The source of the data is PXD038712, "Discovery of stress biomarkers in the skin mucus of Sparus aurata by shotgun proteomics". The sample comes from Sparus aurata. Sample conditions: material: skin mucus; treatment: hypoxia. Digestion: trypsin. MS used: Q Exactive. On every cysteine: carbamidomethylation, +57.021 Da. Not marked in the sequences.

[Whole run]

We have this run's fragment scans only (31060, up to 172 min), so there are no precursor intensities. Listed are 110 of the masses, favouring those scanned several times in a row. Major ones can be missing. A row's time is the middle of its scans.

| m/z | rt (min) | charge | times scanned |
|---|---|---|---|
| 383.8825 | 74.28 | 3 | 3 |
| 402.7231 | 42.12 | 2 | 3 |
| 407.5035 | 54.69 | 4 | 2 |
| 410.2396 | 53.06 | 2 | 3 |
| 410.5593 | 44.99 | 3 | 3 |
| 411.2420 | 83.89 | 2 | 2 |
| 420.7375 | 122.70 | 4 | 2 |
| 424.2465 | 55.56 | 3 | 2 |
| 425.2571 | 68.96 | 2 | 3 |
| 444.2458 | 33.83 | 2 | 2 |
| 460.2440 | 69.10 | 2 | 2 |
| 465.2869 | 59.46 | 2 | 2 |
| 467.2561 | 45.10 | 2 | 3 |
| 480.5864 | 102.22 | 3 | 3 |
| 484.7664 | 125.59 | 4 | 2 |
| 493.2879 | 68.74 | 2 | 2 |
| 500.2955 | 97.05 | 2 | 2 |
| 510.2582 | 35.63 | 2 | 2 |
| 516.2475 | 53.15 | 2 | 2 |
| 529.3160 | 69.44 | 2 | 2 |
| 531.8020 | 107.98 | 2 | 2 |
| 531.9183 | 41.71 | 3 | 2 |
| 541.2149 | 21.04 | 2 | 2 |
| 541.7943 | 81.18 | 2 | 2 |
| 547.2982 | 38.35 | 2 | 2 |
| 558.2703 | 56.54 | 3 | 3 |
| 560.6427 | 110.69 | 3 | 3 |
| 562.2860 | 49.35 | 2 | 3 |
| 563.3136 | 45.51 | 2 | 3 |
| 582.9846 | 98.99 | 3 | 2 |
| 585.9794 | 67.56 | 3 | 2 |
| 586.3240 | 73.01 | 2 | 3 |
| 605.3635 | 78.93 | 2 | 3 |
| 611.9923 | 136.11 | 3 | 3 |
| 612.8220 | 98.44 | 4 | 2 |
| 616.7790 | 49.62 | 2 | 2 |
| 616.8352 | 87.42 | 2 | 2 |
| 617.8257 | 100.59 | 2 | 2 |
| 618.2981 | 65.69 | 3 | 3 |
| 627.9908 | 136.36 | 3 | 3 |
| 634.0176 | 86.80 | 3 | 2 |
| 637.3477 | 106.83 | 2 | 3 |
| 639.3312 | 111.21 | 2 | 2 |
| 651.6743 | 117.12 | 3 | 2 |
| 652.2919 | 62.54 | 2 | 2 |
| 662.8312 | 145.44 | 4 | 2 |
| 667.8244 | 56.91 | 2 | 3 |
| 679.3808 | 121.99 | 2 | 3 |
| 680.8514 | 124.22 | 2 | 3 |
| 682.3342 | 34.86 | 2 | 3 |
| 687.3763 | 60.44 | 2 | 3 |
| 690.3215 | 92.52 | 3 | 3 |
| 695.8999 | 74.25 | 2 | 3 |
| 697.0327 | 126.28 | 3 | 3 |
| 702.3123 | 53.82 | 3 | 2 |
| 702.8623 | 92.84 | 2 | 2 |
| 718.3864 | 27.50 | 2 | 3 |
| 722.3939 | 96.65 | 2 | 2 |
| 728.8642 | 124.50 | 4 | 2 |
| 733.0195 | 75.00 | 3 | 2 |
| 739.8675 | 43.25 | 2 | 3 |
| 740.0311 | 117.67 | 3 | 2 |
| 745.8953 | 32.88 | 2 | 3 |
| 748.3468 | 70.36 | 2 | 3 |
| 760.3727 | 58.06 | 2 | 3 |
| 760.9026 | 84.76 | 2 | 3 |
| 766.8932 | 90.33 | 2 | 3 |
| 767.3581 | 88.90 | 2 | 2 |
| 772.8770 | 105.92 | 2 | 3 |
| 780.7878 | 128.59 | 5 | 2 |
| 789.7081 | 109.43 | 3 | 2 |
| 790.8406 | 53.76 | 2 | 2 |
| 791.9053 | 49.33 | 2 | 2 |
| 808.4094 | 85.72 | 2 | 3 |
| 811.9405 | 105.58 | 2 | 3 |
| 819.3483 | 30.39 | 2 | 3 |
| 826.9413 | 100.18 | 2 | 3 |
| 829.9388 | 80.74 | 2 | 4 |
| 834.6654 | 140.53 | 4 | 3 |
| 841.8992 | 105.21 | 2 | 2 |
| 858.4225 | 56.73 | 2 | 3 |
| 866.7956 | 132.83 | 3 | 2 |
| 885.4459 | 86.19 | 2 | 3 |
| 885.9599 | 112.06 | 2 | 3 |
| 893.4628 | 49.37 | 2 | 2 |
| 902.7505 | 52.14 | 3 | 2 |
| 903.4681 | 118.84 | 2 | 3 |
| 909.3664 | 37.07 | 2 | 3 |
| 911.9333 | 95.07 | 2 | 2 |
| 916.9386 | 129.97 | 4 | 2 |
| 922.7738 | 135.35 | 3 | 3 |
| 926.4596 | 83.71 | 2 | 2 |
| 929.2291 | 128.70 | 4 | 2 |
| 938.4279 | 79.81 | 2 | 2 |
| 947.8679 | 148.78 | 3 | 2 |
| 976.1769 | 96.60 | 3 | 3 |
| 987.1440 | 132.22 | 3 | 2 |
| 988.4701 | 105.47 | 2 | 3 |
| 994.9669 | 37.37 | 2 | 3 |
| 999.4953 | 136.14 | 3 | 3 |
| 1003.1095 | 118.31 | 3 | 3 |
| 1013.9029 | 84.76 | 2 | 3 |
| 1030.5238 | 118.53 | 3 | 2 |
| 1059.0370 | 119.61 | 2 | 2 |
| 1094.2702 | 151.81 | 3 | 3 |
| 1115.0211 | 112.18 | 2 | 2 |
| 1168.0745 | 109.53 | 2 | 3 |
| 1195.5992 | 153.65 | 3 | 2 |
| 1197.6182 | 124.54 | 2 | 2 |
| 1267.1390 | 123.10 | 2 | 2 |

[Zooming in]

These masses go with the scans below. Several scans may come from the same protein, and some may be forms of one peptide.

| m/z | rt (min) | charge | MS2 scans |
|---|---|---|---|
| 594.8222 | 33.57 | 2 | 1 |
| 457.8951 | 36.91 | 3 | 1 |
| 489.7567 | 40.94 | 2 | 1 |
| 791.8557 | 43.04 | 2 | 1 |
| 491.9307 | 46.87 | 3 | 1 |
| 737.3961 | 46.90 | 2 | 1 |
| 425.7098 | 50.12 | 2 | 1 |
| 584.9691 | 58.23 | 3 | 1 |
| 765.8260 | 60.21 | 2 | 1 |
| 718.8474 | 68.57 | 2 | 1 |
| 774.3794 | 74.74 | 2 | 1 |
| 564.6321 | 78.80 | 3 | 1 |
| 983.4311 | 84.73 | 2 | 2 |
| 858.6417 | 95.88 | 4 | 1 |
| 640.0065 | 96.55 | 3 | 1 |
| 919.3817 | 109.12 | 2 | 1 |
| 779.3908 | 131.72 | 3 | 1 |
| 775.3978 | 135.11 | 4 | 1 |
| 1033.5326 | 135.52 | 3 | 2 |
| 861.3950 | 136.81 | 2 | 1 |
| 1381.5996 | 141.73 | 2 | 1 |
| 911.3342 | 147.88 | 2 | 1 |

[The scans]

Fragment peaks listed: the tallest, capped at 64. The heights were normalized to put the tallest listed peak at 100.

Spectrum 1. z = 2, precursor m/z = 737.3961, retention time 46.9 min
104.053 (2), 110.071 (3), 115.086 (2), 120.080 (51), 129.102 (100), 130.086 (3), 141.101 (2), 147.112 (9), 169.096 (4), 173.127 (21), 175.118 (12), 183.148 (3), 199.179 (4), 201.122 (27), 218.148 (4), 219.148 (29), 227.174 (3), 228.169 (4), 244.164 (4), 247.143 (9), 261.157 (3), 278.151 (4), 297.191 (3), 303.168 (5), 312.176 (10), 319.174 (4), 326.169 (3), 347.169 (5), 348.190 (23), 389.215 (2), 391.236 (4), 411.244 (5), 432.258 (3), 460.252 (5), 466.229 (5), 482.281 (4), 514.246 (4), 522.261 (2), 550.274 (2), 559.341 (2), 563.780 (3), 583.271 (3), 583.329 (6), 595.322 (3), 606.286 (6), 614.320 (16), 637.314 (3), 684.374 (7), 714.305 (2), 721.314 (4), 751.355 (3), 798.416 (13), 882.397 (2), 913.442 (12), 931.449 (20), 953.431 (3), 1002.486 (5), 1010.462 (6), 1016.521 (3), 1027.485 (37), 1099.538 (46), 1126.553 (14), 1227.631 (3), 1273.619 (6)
Potential peptides: {"FVKPAPIDQEMAK": "90%"}
Interpreted peaks: 104.053 imm(M), 120.080 imm(F), 129.102 y1-H2O, 130.086 y1-NH3, 141.101 int. PA-CO, 147.112 y1, 169.096 int. PA, 201.122 y2-NH3, 218.148 y2, 219.148 a2, 228.169 int. VK, 247.143 b2, 297.191 int. KPA, 312.176 b6-NH3 2+, 326.169 int. PID, 466.229 y8 2+, 550.274 y10 2+, 583.271 int. PIDQE, 606.286 y5, 614.320 y11 2+, 714.305 int. PIDQEM, 721.314 y6, 913.442 y8-H2O, 931.449 y8, 1002.486 y9, 1099.538 y10, 1227.631 y11

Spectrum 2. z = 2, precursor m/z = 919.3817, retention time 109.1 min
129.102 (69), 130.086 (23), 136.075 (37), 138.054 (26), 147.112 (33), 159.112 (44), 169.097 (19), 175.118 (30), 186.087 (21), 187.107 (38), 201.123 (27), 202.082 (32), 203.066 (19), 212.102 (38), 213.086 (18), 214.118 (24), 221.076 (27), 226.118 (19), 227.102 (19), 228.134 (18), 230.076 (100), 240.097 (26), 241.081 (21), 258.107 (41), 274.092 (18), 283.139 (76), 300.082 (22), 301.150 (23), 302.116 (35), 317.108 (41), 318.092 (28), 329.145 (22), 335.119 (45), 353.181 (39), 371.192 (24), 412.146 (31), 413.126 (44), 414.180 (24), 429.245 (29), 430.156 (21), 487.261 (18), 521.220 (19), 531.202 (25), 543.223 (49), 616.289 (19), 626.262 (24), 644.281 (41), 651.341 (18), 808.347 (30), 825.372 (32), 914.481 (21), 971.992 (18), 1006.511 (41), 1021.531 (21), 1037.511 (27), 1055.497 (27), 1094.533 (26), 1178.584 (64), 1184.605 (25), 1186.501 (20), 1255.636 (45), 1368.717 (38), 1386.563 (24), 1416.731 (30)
Potential peptides: {"QEGDLPNAMETMSVNDS": "90%"}
Interpreted peaks: 203.066 y2-H2O, 221.076 y2, 240.097 b2-H2O, 241.081 b2-NH3, 258.107 b2, 283.139 int. PNA, 301.150 int. SVN, 317.108 y3-H2O, 318.092 y3-NH3, 329.145 int. VND, 335.119 y3, 412.146 b4-H2O, 413.126 b4-NH3, 414.180 int. PNAM, 430.156 b4, 521.220 y5, 543.223 int. PNAME, 808.347 b8-NH3, 825.372 b8, 1186.501 b11, 1386.563 b13-H2O

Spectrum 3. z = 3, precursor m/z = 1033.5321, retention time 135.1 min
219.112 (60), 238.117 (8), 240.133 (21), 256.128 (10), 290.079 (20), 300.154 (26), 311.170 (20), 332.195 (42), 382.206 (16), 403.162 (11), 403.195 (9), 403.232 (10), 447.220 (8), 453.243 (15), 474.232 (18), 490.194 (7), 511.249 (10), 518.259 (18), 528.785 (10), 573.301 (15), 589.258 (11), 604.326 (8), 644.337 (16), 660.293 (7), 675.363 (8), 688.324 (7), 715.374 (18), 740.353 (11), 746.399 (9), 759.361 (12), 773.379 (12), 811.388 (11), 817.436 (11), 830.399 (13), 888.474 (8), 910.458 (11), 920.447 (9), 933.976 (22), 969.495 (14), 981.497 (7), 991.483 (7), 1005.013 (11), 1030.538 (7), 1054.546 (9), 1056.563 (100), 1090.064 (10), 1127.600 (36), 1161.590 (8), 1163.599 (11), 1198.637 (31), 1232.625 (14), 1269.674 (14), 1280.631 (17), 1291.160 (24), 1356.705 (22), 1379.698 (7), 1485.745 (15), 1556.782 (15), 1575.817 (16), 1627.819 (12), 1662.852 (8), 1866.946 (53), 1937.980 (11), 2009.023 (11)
Potential peptides: {"AFLADPSAFAVAAPAAAAESAAAPAAAAAKEEAK": "99%"}
Interpreted peaks: 219.112 b2, 238.117 int. PSA-H2O, 240.133 int. AAP, 256.128 int. PSA, 300.154 int. LAD, 311.170 int. AAPA, 332.195 b3, 382.206 int. PAAAA, 403.195 int. PSAF, 403.232 b4, 447.220 int. FLAD, 453.243 int. PAAAAA, 474.232 int. PSAFA, 511.249 int. PAAAAE, 518.259 b5, 528.785 y11 2+, 573.301 int. PSAFAV, 604.326 y5, 675.363 y6, 746.399 y7, 773.379 b8, 817.436 y8, 888.474 y9, 920.447 b9, 933.976 y21 2+, 969.495 y22 2+, 991.483 b10, 1005.013 y23 2+, 1054.546 y24 2+, 1056.563 y11, 1090.064 y25 2+, 1127.600 y12, 1161.590 b12, 1163.599 y26 2+, 1198.637 y13, 1232.625 b13, 1269.674 y14, 1291.160 y29 2+, 1356.705 y15, 1485.745 y16, 1556.782 y17, 1627.819 y18, 1866.946 y21, 1937.980 y22, 2009.023 y23

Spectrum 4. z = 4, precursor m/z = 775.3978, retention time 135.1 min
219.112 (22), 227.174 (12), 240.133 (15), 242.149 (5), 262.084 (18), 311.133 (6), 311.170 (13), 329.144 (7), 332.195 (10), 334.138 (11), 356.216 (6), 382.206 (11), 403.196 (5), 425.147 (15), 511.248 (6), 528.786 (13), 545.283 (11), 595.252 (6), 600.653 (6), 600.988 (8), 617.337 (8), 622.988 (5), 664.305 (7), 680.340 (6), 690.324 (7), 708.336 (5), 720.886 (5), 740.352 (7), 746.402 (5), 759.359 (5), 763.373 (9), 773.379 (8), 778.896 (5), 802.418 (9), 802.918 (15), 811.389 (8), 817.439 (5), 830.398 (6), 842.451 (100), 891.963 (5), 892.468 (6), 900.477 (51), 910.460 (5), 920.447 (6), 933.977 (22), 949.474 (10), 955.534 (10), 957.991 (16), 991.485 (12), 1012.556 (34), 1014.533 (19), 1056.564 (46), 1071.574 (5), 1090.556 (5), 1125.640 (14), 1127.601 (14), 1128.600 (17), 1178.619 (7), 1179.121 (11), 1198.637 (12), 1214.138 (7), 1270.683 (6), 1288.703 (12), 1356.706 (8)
The same neutral mass as scan 3, in a different charge state and at about the same time. The peaks in common include that scan's y7, y8, y11, y11 2+, y12, y13, y15 and y21 2+.
Potential peptides: {"AFLADPSAFAVAAPAAAAESAAAPAAAAAKEEAK": "90%"}
Interpreted peaks: 219.112 b2, 240.133 int. AAP, 242.149 int. AVA, 311.170 int. AAPA, 332.195 b3, 382.206 int. PAAAA, 403.196 int. PSAF, 511.248 int. PAAAAE, 528.786 y11 2+, 622.988 y21 3+, 746.402 y7, 773.379 b8, 778.896 y17 2+, 817.439 y8, 920.447 b9, 933.977 y21 2+, 991.485 b10, 1056.564 y11, 1090.556 b11, 1127.601 y12, 1128.600 y12 isotope, 1198.637 y13, 1356.706 y15

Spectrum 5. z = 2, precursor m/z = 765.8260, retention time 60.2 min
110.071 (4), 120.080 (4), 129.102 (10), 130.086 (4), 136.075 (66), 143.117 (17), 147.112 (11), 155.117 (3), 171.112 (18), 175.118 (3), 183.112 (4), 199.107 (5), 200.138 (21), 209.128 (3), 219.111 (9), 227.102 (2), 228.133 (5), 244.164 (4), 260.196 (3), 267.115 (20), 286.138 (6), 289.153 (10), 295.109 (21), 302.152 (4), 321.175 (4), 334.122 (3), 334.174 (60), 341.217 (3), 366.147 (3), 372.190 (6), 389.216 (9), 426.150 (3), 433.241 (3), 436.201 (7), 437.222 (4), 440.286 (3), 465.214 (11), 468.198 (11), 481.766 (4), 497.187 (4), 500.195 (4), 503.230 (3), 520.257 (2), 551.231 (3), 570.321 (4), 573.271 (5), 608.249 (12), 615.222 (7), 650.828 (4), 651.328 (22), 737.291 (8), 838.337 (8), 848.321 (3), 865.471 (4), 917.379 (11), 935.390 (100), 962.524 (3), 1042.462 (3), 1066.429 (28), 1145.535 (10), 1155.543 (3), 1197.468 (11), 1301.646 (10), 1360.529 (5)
Potential peptides: {"AVYMMPTEGDDSSK": "99%"}
Interpreted peaks: 129.102 y1-H2O, 130.086 y1-NH3, 136.075 imm(Y), 143.117 a2, 147.112 y1, 171.112 b2, 199.107 int. PT, 267.115 int. YM-CO, 295.109 int. YM, 321.175 y3, 334.174 b3, 426.150 int. YMM, 436.201 y4, 437.222 a4, 465.214 b4, 468.198 y9 2+, 500.195 int. PTEGD, 551.231 y5, 608.249 y6, 615.222 int. PTEGDD, 737.291 y7, 838.337 y8, 917.379 y9-H2O, 935.390 y9, 1066.429 y10, 1197.468 y11, 1360.529 y12

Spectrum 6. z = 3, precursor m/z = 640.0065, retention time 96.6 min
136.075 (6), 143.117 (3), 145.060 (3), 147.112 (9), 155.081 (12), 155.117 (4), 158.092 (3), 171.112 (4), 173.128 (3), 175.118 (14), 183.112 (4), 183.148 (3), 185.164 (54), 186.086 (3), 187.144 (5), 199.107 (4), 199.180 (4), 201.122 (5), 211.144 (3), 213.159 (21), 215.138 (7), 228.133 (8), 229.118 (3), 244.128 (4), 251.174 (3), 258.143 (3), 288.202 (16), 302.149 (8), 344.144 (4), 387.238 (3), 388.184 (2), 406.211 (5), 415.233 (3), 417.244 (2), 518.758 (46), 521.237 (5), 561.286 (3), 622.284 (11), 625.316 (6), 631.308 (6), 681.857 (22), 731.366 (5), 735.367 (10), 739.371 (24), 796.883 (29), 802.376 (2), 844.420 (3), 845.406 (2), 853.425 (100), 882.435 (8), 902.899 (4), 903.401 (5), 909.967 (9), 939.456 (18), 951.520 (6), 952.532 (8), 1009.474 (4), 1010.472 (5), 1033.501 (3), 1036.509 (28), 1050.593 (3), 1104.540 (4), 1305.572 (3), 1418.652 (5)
Potential peptides: {"VILDDLQAYRGAGEEIR": "99%"}
Interpreted peaks: 136.075 imm(Y), 158.092 y1-NH3, 175.118 y1, 185.164 a2, 186.086 int. GAG, 201.122 int. LD-CO, 213.159 b2, 229.118 int. LD, 288.202 y2, 344.144 int. LDD, 417.244 y3, 561.286 y10 2+, 625.316 y11 2+, 681.857 y12 2+, 731.366 y7, 739.371 y13 2+, 796.883 y14 2+, 844.420 y15-H2O 2+, 853.425 y15 2+, 909.967 y16 2+, 1033.501 y9-NH3, 1104.540 y10-NH3

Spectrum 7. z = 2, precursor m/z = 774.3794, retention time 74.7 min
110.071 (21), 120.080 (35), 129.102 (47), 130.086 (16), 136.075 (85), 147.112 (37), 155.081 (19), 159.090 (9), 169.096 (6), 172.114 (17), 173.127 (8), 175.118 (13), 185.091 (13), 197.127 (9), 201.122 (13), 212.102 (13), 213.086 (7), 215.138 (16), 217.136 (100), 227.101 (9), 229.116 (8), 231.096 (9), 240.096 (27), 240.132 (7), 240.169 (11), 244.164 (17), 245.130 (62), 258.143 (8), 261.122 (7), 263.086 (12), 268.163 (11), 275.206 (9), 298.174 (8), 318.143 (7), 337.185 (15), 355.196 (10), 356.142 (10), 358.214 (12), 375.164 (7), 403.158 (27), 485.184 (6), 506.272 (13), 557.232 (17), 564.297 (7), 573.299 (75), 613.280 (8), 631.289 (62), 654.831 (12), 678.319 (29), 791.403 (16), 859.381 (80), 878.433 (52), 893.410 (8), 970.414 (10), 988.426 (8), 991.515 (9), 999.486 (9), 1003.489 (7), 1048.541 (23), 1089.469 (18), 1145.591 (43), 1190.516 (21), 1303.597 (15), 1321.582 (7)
Potential peptides: {"(pyro)-QQYPGLSIGDCAKK": "99%"}
Interpreted peaks: 129.102 y1-H2O, 130.086 y1-NH3, 136.075 imm(Y), 147.112 y1, 212.102 a2, 240.096 b2, 240.132 int. GLS-H2O, 258.143 int. GLS, 268.163 int. PGL, 275.206 y2, 318.143 int. YPG, 355.196 int. PGLS, 375.164 a3, 403.158 b3, 506.272 y4, 557.232 b5, 564.297 y11-H2O 2+, 573.299 y11 2+, 654.831 y12 2+, 678.319 y6, 791.403 y7, 878.433 y8, 991.515 y9, 1048.541 y10, 1145.591 y11

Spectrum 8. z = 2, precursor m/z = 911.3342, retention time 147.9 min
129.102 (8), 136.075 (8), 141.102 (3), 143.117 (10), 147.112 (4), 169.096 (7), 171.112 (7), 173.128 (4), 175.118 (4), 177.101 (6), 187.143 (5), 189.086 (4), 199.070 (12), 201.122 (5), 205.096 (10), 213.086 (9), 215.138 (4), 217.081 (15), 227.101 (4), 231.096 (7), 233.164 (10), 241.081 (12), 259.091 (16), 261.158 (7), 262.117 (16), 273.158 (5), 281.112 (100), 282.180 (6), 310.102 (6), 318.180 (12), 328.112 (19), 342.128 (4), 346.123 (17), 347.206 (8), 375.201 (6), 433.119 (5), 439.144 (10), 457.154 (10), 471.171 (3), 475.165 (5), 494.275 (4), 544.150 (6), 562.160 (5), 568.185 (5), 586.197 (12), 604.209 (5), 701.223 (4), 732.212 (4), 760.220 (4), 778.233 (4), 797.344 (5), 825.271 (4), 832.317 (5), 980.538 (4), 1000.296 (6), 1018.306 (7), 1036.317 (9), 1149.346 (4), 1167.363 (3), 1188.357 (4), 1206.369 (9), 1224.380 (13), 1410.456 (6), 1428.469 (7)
Potential peptides: {"EESEESDDDMGFGLFD": "99%"}
Interpreted peaks: 143.117 int. GL-CO, 171.112 int. GL, 177.101 int. GF-CO, 189.086 int. ES-CO, 199.070 int. ES-H2O, 205.096 int. GF, 217.081 int. ES, 231.096 a2, 233.164 int. LF-CO, 241.081 b2-H2O, 259.091 b2, 261.158 int. LF, 262.117 int. GFG, 281.112 y2, 318.180 int. FGL, 328.112 b3-H2O, 346.123 b3, 375.201 int. GFGL, 433.119 int. SDDD, 457.154 b4-H2O, 475.165 b4, 586.197 b5-H2O, 604.209 b5, 1018.306 b9-H2O, 1036.317 b9, 1149.346 b10-H2O, 1167.363 b10, 1206.369 b11-H2O, 1224.380 b11, 1410.456 b13-H2O, 1428.469 b13

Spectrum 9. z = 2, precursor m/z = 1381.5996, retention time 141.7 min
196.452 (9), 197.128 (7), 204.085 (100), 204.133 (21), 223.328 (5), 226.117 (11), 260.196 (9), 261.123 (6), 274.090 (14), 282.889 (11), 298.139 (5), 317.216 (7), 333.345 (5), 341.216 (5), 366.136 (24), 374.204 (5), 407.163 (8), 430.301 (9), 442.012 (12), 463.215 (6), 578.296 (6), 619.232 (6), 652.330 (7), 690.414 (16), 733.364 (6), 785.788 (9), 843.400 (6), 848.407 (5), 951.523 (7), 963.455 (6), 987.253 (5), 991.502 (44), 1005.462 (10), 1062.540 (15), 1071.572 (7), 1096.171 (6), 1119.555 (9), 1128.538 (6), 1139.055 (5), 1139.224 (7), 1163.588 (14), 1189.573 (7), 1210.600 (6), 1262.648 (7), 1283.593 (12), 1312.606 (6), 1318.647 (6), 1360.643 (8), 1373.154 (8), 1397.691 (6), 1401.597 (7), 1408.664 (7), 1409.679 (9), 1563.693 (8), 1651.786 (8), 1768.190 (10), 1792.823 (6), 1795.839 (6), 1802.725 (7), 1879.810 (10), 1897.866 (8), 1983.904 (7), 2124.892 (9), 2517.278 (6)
Potential peptides: {"MEGESSSASEMLDNMTAPELNDYLK": "90%"}
Interpreted peaks: 260.196 y2, 652.330 y5, 991.502 y8, 1062.540 y9, 1163.588 y10, 1408.664 y12, 1409.679 y12 isotope, 1983.904 y17

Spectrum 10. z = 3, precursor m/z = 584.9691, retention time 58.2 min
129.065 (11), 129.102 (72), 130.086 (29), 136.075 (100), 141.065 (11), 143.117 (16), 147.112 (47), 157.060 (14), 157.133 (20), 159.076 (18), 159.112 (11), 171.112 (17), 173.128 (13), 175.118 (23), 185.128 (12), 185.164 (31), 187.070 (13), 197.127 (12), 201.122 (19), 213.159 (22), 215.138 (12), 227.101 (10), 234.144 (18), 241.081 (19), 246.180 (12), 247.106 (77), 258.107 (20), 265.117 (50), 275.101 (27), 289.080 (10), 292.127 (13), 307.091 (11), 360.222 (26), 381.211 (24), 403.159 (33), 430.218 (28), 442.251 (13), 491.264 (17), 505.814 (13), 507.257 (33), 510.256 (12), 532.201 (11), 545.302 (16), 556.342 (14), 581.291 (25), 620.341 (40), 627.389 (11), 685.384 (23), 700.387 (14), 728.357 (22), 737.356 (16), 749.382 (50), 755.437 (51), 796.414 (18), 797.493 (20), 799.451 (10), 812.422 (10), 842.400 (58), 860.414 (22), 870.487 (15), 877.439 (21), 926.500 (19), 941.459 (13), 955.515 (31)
Potential peptides: {"KKNPEQSVNFAEFSK": "99%"}
Interpreted peaks: 129.102 b2 2+, 130.086 y1-NH3, 147.112 y1, 234.144 y2, 381.211 y3, 510.256 y4, 581.291 y5, 728.357 y6, 812.422 b7, 842.400 y7

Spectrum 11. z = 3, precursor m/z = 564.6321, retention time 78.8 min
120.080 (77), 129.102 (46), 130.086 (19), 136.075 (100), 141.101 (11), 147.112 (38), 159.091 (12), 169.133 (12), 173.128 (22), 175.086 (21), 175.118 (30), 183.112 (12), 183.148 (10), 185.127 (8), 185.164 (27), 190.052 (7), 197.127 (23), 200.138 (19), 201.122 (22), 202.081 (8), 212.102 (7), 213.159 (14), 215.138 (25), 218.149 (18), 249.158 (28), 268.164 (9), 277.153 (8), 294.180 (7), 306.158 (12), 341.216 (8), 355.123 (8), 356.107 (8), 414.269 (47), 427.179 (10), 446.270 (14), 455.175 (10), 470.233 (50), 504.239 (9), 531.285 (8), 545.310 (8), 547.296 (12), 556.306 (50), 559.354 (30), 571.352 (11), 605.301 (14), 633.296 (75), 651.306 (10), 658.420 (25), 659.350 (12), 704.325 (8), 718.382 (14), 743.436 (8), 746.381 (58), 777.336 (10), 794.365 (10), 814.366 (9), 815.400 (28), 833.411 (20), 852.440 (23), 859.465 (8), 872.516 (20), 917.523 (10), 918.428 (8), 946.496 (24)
Potential peptides: {"RSPEYISLSNMPVAK": "99%"}
Interpreted peaks: 129.102 y1-H2O, 130.086 y1-NH3, 136.075 imm(Y), 147.112 y1, 200.138 y2-H2O, 201.122 y2-NH3, 218.149 y2, 268.164 int. PVA, 414.269 y4, 470.233 b4, 545.310 y5, 605.301 a5, 633.296 b5, 659.350 y6, 718.382 a6, 746.381 b6, 815.400 b7-H2O, 833.411 b7, 859.465 y8, 946.496 b8

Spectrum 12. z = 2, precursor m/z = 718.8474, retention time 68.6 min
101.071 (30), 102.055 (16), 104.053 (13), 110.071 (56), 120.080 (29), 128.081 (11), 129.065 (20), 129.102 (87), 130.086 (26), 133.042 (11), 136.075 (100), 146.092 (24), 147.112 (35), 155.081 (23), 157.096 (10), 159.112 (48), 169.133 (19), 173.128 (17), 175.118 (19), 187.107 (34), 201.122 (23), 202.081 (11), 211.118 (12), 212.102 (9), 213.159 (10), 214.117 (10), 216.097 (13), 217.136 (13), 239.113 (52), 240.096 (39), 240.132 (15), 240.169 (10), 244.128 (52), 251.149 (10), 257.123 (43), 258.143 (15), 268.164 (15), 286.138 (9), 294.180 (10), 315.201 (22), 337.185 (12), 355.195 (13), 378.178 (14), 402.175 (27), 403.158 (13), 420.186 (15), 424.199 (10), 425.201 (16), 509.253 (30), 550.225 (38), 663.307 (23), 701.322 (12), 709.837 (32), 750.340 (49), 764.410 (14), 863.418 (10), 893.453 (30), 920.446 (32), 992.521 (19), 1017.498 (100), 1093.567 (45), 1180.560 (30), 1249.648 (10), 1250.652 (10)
Potential peptides: {"QQYPGLSIGDCAK": "99%"}
Interpreted peaks: 101.071 a1, 129.102 y1-H2O, 130.086 y1-NH3, 133.042 imm(C(cam)), 136.075 imm(Y), 147.112 y1, 155.081 int. PG, 201.122 y2-NH3, 239.113 b2-H2O, 240.096 b2-NH3, 240.132 int. GLS-H2O, 257.123 b2, 258.143 int. GLS, 268.164 int. PGL, 286.138 int. IGD, 355.195 int. PGLS, 378.178 y3, 402.175 b3-H2O, 403.158 b3-NH3, 420.186 b3, 509.253 y10 2+, 550.225 y5, 663.307 y6, 709.837 parent-H2O 2+, 750.340 y7, 863.418 y8, 920.446 y9, 1017.498 y10, 1180.560 y11

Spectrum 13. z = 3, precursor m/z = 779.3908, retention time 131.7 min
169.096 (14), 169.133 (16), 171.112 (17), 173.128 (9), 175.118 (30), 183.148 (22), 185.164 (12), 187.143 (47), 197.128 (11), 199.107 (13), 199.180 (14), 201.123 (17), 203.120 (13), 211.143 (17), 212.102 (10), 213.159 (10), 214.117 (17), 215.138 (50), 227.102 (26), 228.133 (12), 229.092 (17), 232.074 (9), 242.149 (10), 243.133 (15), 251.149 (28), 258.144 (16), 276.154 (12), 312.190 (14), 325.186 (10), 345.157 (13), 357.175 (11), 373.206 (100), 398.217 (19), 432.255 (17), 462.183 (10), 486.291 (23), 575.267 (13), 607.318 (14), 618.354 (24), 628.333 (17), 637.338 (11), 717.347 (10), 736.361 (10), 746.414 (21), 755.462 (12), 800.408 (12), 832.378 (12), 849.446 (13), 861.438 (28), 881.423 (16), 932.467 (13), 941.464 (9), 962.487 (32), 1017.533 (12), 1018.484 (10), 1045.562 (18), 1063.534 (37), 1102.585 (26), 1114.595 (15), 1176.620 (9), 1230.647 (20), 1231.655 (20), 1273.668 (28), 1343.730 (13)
Potential peptides: {"VMCAILENYQTEEGIVIPEK": "90%"}
Interpreted peaks: 203.120 a2, 258.144 y2-H2O, 276.154 y2, 373.206 y3, 462.183 b4, 486.291 y4, 575.267 b5, 755.462 y7, 1114.595 y10

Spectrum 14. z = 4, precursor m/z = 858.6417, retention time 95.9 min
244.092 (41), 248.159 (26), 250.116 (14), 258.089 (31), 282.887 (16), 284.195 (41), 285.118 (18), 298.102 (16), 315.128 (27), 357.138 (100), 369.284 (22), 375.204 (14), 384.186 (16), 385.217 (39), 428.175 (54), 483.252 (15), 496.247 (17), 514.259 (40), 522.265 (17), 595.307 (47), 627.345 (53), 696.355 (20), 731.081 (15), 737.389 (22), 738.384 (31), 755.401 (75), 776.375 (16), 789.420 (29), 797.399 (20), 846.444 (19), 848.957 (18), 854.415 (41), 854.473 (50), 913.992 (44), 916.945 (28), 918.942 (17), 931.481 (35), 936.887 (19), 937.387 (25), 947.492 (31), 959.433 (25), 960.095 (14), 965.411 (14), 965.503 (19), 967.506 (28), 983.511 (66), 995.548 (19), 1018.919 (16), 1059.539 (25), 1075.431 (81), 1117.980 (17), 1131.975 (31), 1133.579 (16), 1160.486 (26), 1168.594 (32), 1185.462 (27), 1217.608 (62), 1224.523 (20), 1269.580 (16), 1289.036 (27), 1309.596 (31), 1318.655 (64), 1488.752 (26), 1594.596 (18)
Potential peptides: unknown
Several fragments fit a peptide of similar m/z: LIGLTGTQAQIEEVSR (2+), giving 284.195 b3, 931.481 y8, 1059.539 y9, 1217.608 y11, 1318.655 y12

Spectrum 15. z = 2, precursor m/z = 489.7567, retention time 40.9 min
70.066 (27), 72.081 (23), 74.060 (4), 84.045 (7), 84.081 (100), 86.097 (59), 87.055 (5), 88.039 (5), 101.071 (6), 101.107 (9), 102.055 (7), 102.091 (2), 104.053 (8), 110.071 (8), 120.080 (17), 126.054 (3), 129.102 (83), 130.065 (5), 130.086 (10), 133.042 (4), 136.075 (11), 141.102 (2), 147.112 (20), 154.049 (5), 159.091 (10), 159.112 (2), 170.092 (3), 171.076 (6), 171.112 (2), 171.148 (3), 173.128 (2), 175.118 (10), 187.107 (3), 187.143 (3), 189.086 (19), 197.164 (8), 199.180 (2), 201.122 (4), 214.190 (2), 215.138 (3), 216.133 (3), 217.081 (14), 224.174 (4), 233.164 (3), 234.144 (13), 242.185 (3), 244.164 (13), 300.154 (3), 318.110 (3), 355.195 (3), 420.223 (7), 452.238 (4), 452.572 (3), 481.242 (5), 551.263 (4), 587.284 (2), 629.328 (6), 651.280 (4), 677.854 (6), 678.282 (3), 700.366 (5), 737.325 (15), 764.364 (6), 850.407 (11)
Potential peptides: {"KLGEMWSK": "99%"}
Interpreted peaks: 84.045 imm(E-H2O), 84.081 imm(K-NH3), 86.097 imm(L/I), 101.107 a1, 102.055 imm(E), 104.053 imm(M), 129.102 y1-H2O, 130.086 y1-NH3, 147.112 y1, 159.091 imm(W), 214.190 a2, 216.133 y2-H2O, 224.174 b2-H2O, 234.144 y2, 242.185 b2, 300.154 int. LGE, 318.110 int. GEM, 420.223 y3, 481.242 parent-NH3 2+, 551.263 y4, 737.325 y6, 850.407 y7

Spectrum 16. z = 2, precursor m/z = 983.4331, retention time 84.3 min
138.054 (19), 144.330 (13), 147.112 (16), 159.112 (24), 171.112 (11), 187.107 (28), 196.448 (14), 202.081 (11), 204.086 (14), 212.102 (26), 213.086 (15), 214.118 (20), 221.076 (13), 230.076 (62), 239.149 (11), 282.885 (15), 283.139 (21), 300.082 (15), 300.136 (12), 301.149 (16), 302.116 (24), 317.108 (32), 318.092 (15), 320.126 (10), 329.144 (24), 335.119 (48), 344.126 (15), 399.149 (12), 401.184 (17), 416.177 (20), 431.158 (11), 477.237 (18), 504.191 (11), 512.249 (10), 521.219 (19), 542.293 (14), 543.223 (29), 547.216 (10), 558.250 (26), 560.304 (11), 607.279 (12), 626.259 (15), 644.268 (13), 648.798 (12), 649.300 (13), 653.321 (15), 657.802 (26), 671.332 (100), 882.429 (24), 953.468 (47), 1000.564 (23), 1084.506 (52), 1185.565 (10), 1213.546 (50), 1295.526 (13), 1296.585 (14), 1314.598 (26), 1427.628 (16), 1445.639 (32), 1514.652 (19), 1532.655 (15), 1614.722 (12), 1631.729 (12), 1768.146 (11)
Compared with scan 2, the neutral mass is about 128.10 Da heavier. Shared peaks include scan 2's y2, y3 and y5. Shifted by that mass: scan 2's b4 to 558.250 (b5 here), b8 to 953.468 (b9 here), b11 to 1314.598 (b12 here).
Potential peptides: {"KQEGDLPNAMETMSVNDS": "99%"}
Interpreted peaks: 159.112 int. SV-CO, 187.107 int. SV, 202.081 int. ND-CO, 212.102 int. PN, 214.118 int. VN, 221.076 y2, 230.076 int. ND, 239.149 b2-H2O, 283.139 int. PNA, 301.149 int. SVN, 302.116 int. TMS-H2O, 317.108 y3-H2O, 318.092 y3-NH3, 320.126 int. TMS, 329.144 int. VND, 335.119 y3, 416.177 y4-H2O, 477.237 b9 2+, 504.191 y5-NH3, 521.219 y5, 543.223 int. PNAME, 558.250 b5, 607.279 b11 2+, 644.268 int. PNAMET, 648.798 b12-H2O 2+, 649.300 b12-H2O 2+ isotope, 653.321 b6-H2O, 657.802 b12 2+, 671.332 b6, 882.429 b8, 953.468 b9, 1084.506 b10, 1213.546 b11, 1295.526 y12, 1296.585 b12-H2O, 1314.598 b12, 1427.628 b13-H2O, 1445.639 b13, 1514.652 b14-H2O, 1532.655 b14, 1614.722 b15-NH3, 1631.729 b15

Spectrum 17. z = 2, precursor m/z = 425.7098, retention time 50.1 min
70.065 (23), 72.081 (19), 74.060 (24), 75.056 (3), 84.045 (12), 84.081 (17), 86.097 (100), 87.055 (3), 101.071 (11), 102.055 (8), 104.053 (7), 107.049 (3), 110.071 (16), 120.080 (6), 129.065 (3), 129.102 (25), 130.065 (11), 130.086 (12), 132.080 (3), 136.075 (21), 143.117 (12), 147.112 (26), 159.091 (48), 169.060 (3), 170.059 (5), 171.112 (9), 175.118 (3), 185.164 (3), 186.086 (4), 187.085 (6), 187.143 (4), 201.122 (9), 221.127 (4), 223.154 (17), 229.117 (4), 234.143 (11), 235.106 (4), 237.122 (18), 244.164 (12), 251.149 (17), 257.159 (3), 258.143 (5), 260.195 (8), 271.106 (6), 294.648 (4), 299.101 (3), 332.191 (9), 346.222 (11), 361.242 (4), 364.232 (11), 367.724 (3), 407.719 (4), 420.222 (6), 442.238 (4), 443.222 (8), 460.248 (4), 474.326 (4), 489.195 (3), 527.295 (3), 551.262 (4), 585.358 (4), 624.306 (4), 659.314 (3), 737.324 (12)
Compared with scan 15, the neutral mass is about 128.09 Da lighter. The peaks in common include that scan's y1, y2, y3, y4 and y6.
Potential peptides: {"LGEMWSK": "99%"}
Interpreted peaks: 84.045 imm(E-H2O), 84.081 imm(K-NH3), 86.097 imm(L/I), 102.055 imm(E), 104.053 imm(M), 129.102 y1-H2O, 130.086 y1-NH3, 143.117 a2, 147.112 y1, 159.091 imm(W), 171.112 b2, 234.143 y2, 420.222 y3, 551.262 y4, 737.324 y6

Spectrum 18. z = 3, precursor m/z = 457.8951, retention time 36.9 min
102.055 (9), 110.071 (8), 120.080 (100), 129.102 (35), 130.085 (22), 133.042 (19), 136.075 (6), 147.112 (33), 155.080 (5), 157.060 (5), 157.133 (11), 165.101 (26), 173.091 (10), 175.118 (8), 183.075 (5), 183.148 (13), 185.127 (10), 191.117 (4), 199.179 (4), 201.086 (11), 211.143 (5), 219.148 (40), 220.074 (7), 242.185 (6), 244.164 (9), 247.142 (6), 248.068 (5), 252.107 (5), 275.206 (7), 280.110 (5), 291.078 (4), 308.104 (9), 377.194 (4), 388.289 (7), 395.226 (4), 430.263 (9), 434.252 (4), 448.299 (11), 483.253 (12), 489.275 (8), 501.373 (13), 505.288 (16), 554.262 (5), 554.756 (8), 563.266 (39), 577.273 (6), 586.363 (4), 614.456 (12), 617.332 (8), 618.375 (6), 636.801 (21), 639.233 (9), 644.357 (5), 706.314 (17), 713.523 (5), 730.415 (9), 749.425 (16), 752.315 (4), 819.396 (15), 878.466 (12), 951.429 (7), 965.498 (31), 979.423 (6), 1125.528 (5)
Potential peptides: {"VFCSEYRPSVK": "99%"}
Interpreted peaks: 102.055 imm(E), 120.080 imm(F), 129.102 y1-H2O, 130.085 y1-NH3, 133.042 imm(C(cam)), 136.075 imm(Y), 147.112 y1, 219.148 a2, 220.074 int. CS-CO, 247.142 b2, 248.068 int. CS, 280.110 int. FC-CO, 308.104 int. FC, 430.263 y4, 483.253 y8 2+, 554.262 y9-H2O 2+, 554.756 y9-NH3 2+, 563.266 y9 2+, 586.363 y5, 636.801 y10 2+, 749.425 y6, 878.466 y7, 965.498 y8, 1125.528 y9

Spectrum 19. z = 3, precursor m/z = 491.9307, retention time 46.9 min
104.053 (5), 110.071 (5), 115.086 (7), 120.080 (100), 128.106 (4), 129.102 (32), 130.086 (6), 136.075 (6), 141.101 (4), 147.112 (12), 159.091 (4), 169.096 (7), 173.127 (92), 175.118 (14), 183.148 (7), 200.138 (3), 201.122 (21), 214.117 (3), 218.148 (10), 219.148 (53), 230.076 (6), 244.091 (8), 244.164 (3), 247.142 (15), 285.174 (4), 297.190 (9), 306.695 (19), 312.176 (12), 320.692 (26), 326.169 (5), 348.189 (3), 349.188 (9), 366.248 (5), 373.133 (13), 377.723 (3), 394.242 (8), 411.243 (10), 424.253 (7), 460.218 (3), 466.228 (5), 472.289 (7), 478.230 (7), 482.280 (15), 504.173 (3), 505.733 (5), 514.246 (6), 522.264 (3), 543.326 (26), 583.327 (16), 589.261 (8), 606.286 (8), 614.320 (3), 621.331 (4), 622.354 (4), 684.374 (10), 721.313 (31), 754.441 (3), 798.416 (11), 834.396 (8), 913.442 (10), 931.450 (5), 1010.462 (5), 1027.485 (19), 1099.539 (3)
The same neutral mass as scan 1, at another charge and at about the same time. Shared peaks include that scan's y1, y2, y5, y6, y8, y8 2+, y10 and y11 2+.
Potential peptides: {"FVKPAPIDQEMAK": "99%"}
Interpreted peaks: 104.053 imm(M), 120.080 imm(F), 129.102 y1-H2O, 130.086 y1-NH3, 141.101 int. PA-CO, 147.112 y1, 169.096 int. PA, 200.138 y2-H2O, 201.122 y2-NH3, 218.148 y2, 219.148 a2, 244.091 int. DQ, 247.142 b2, 297.190 int. KPA, 312.176 b6-NH3 2+, 320.692 b6 2+, 326.169 int. PID, 349.188 y3, 373.133 int. DQE, 394.242 int. KPAP, 460.218 y4-H2O, 466.228 y8 2+, 472.289 b4, 478.230 y4, 504.173 int. DQEM, 543.326 b5, 589.261 y5-NH3, 606.286 y5, 614.320 y11 2+, 721.313 y6, 834.396 y7, 913.442 y8-H2O, 931.450 y8, 1099.539 y10

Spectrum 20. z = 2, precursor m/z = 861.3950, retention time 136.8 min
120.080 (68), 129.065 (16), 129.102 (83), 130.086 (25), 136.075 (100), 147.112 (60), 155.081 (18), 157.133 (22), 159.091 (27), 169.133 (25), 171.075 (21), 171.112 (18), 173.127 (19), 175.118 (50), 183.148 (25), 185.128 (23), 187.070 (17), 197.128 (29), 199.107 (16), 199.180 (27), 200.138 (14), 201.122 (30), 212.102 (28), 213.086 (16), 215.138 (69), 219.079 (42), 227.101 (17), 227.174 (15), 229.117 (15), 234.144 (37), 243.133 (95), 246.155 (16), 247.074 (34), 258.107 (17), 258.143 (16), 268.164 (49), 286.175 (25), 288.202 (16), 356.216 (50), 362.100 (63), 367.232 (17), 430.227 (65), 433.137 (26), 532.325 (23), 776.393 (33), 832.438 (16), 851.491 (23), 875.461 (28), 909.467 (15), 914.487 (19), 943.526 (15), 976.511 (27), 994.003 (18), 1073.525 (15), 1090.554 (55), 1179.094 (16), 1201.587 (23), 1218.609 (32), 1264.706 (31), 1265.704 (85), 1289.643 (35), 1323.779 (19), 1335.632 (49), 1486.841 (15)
Potential peptides: {"DMDAAQNTVEDLMLR": "99%"}
Interpreted peaks: 175.118 y1, 219.079 a2, 247.074 b2, 258.107 int. DAA, 288.202 y2, 362.100 b3, 433.137 b4, 532.325 y4, 776.393 y6, 875.461 y7, 976.511 y8, 1073.525 y9-NH3, 1090.554 y9, 1201.587 y10-NH3, 1218.609 y10, 1289.643 y11

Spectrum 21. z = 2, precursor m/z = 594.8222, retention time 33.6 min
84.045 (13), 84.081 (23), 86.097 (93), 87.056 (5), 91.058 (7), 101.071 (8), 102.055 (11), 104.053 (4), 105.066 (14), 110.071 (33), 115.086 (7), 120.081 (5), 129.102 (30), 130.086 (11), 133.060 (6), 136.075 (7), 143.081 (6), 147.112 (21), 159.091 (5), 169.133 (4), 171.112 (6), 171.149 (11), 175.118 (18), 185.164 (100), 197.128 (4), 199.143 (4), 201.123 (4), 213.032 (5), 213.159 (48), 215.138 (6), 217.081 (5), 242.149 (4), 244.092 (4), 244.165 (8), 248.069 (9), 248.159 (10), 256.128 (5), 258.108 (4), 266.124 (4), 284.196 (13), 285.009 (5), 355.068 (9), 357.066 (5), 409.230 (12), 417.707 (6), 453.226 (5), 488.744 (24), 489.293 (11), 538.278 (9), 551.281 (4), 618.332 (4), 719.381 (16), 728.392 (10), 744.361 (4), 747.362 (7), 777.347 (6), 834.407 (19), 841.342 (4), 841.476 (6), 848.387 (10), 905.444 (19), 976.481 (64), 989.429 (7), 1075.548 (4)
Potential peptides: {"LVAADTEWRK": "99%"}
Interpreted peaks: 84.045 imm(E-H2O), 84.081 imm(K-NH3), 86.097 imm(L/I), 102.055 imm(E), 115.086 int. AA-CO, 129.102 y1-H2O, 130.086 y1-NH3, 143.081 int. AA, 147.112 y1, 159.091 imm(W), 171.112 int. VA, 185.164 a2, 213.159 b2, 217.081 int. DT, 242.149 int. VAA, 258.108 int. AAD, 284.196 b3, 417.707 y6 2+, 453.226 y7 2+, 488.744 y8 2+, 489.293 y3, 538.278 y9 2+, 618.332 y4, 719.381 y5, 834.407 y6, 905.444 y7, 976.481 y8, 1075.548 y9

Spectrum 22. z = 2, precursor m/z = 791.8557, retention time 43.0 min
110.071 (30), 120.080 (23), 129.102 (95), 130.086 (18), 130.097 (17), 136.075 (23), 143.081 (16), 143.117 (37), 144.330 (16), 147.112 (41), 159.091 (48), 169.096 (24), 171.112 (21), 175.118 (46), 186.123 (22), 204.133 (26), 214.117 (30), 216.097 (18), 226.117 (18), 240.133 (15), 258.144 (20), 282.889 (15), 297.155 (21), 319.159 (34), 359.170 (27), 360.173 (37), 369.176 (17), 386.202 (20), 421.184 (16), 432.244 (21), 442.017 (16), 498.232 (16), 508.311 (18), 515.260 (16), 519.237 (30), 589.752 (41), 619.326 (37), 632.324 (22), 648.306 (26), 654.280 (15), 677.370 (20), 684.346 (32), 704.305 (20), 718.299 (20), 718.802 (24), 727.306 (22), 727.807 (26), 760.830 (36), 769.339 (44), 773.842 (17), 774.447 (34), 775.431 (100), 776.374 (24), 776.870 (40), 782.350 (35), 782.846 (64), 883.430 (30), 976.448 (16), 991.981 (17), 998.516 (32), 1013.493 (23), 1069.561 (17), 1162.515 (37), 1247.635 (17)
Potential peptides: {"RPAMLDYEADCNK": "90%"}
Interpreted peaks: 129.102 y1-H2O, 130.086 y1-NH3, 136.075 imm(Y), 147.112 y1, 421.184 y3, 684.346 b6, 718.802 b12 2+, 782.846 parent-H2O 2+, 976.448 b8, 1162.515 b10

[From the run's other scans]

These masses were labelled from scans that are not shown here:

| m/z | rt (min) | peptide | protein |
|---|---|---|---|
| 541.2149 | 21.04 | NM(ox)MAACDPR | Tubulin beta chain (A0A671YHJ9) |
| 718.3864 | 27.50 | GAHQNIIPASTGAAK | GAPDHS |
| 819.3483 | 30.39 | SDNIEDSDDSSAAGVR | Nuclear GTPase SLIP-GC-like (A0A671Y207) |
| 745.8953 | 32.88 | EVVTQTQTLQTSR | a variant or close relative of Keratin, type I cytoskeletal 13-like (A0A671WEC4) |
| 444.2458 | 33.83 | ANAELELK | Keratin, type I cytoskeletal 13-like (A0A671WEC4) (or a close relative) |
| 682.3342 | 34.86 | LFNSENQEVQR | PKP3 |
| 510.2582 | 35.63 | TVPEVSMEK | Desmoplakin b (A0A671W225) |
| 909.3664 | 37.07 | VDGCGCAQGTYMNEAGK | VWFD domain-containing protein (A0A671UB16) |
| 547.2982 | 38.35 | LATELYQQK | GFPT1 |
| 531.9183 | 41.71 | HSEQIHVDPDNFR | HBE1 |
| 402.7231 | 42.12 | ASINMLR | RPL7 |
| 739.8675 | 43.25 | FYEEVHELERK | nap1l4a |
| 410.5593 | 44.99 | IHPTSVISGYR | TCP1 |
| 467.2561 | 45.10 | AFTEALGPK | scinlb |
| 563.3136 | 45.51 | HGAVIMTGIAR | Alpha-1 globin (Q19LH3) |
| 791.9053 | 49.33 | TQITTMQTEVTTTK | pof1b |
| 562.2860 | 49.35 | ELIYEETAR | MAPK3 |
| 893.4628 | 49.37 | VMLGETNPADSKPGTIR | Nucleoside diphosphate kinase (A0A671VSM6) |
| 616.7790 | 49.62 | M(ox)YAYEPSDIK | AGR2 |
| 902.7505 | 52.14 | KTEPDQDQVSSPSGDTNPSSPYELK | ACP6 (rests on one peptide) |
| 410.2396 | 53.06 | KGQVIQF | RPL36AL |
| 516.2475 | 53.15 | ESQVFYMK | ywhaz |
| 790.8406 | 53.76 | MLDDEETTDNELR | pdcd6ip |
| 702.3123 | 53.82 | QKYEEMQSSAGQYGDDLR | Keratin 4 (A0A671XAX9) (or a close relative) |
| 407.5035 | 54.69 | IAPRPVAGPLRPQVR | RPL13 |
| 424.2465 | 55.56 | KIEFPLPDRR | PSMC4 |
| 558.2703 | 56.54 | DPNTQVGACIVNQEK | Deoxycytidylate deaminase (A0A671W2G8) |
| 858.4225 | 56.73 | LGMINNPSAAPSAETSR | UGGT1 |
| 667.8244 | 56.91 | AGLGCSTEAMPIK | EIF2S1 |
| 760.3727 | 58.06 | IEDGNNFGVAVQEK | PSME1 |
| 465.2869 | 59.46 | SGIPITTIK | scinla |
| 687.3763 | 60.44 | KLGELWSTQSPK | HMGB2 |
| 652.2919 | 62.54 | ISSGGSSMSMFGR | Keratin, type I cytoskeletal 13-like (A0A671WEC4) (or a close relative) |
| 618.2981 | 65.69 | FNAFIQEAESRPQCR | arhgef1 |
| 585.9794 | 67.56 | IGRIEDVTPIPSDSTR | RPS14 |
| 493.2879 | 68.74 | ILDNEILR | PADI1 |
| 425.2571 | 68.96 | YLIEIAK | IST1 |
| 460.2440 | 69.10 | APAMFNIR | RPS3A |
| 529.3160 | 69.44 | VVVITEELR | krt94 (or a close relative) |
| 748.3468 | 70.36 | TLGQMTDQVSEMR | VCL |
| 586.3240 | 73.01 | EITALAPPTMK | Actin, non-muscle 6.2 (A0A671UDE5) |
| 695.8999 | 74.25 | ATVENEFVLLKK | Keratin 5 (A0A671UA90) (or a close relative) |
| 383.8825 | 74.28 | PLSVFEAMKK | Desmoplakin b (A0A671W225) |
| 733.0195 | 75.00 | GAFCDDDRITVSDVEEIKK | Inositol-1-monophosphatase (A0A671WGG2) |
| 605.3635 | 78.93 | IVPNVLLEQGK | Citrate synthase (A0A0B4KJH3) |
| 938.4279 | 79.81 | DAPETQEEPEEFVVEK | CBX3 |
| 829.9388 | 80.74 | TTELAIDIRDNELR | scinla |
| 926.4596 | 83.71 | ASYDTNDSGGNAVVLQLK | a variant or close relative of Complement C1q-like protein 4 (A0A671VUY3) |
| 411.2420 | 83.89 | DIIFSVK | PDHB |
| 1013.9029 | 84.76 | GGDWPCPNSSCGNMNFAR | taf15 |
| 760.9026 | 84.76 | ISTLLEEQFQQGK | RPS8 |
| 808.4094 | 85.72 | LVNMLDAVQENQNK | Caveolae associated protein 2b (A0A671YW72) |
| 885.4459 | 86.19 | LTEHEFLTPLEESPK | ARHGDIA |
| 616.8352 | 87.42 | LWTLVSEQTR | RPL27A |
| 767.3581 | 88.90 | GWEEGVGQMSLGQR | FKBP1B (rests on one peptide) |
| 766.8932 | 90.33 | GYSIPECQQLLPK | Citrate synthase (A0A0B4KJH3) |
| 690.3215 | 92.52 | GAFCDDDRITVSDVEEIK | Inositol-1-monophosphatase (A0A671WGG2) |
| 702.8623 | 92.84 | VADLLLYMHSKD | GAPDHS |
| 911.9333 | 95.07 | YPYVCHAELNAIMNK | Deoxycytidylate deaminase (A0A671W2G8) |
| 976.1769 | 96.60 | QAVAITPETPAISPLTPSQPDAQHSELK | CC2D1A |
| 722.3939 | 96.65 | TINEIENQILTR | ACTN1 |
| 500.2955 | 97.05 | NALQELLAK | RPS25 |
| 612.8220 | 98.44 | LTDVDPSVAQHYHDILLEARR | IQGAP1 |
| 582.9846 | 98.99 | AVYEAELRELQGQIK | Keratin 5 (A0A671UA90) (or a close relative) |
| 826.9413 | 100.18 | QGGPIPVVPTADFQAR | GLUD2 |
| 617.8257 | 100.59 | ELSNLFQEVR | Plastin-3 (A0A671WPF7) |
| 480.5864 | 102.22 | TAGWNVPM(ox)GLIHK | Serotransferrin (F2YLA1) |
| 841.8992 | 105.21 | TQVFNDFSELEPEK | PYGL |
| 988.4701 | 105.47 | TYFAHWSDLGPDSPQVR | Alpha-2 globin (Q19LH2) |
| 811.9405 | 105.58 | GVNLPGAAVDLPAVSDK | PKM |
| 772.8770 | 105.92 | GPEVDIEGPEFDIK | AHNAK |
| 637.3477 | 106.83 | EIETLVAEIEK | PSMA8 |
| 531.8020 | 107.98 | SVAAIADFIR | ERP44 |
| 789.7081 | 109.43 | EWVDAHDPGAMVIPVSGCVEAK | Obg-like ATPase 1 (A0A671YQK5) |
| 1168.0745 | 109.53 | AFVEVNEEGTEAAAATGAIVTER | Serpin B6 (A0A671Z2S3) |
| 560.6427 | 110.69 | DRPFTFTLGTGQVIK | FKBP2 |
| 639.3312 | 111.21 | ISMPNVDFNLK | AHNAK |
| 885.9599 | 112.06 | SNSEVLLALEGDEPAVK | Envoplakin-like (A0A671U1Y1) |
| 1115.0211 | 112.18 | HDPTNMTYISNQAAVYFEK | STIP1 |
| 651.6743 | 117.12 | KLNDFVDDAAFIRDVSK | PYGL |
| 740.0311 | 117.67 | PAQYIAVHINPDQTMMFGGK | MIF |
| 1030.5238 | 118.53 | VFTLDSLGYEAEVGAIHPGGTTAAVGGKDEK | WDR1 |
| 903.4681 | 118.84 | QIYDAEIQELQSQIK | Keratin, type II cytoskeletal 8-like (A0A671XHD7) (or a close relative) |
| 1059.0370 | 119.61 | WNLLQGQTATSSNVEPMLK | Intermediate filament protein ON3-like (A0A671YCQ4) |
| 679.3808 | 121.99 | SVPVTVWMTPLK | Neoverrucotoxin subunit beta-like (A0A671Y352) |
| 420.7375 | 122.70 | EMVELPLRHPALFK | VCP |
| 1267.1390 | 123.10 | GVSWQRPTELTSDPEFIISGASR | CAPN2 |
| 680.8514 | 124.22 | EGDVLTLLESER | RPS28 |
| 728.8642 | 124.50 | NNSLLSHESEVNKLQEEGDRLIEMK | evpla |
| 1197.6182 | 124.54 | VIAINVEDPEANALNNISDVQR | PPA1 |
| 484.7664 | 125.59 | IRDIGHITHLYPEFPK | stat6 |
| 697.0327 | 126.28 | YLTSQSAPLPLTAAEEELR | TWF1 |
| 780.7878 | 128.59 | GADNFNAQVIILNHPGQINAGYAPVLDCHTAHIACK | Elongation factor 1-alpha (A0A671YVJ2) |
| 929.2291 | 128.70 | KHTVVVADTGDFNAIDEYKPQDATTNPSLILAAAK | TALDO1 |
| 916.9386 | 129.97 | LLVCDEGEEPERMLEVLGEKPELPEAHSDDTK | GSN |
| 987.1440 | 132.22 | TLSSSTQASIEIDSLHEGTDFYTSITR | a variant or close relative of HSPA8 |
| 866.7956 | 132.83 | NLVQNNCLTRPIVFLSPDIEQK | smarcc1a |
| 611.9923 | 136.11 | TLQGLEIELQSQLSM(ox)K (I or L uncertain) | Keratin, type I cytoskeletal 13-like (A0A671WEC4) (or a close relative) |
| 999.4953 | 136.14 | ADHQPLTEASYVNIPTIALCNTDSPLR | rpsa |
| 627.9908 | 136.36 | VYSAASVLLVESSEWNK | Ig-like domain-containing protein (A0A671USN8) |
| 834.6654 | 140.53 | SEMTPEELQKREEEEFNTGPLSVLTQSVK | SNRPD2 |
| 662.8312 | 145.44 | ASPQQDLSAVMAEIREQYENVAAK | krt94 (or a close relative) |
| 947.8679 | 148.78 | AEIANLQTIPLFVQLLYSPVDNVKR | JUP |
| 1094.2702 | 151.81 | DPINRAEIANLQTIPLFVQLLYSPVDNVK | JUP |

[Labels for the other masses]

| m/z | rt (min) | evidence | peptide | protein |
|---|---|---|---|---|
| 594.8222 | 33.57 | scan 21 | LVAADTEWRK | SARS1 |
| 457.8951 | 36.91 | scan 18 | VFCSEYRPSVK | hmgb2b |
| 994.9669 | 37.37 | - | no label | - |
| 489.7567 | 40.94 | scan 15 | KLGEMWSK | hmgb2b |
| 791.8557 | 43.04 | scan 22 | RPAMLDYEADCNK | USP7 |
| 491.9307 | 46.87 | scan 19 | FVKPAPIDQEMAK | SARS1 |
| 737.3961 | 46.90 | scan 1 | FVKPAPIDQEMAK | SARS1 |
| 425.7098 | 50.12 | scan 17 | LGEMWSK | hmgb2b |
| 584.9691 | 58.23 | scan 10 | KKNPEQSVNFAEFSK | hmgb2b |
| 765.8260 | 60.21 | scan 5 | AVYMMPTEGDDSSK | USP7 |
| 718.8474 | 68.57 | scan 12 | QQYPGLSIGDCAK | hmgb2b |
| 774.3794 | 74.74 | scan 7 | (pyro)-QQYPGLSIGDCAKK | hmgb2b |
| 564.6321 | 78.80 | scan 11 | RSPEYISLSNMPVAK | erap2 |
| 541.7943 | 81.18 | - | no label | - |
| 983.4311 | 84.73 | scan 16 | KQEGDLPNAMETMSVNDS | SARS1 |
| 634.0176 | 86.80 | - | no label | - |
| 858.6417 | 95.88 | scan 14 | no label | - |
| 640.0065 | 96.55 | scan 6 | VILDDLQAYRGAGEEIR | Family with sequence similarity 49 member Ba (A0A671USI8) |
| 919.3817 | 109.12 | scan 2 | QEGDLPNAMETMSVNDS | SARS1 |
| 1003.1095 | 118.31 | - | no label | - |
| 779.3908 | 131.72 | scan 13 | VMCAILENYQTEEGIVIPEK | SARS1 |
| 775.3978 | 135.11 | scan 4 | AFLADPSAFAVAAPAAAAESAAAPAAAAAKEEAK | RPLP0 |
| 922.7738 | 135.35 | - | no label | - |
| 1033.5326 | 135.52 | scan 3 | AFLADPSAFAVAAPAAAAESAAAPAAAAAKEEAK | RPLP0 |
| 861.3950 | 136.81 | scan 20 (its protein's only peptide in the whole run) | DMDAAQNTVEDLMLR | Uncharacterized LOC115589785 (A0A671TPH1) (rests on one peptide) |
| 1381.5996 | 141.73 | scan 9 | MEGESSSASEMLDNMTAPELNDYLK | FERMT3 |
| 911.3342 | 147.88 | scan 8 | EESEESDDDMGFGLFD | RPLP0 |
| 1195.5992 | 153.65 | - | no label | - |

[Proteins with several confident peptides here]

- Scans 1, 2, 13, 16, 19 and 21: 5 peptides of Serine--tRNA ligase, cytoplasmic (SARS1, A0A671UBC4). These scans cover residues 78-87, 478-497, 512-524 and 536-553 of its 553 residues.
- Scans 3, 4 and 8: 2 peptides of 60S acidic ribosomal protein P0 (RPLP0, A0A671TJZ8). These scans cover residues 267-316 of its 316 residues.
- Scans 5 and 22: 2 peptides of Ubiquitin carboxyl-terminal hydrolase 7 (USP7, A0A671XKD7). These scans cover residues 229-242 and 629-641 of its 1095 residues.
- Scans 7, 10, 12, 15, 17 and 18: 6 peptides of High mobility group protein B2 (hmgb2b, A0A671UKL0). These scans cover residues 29-43 and 106-137 of its 201 residues.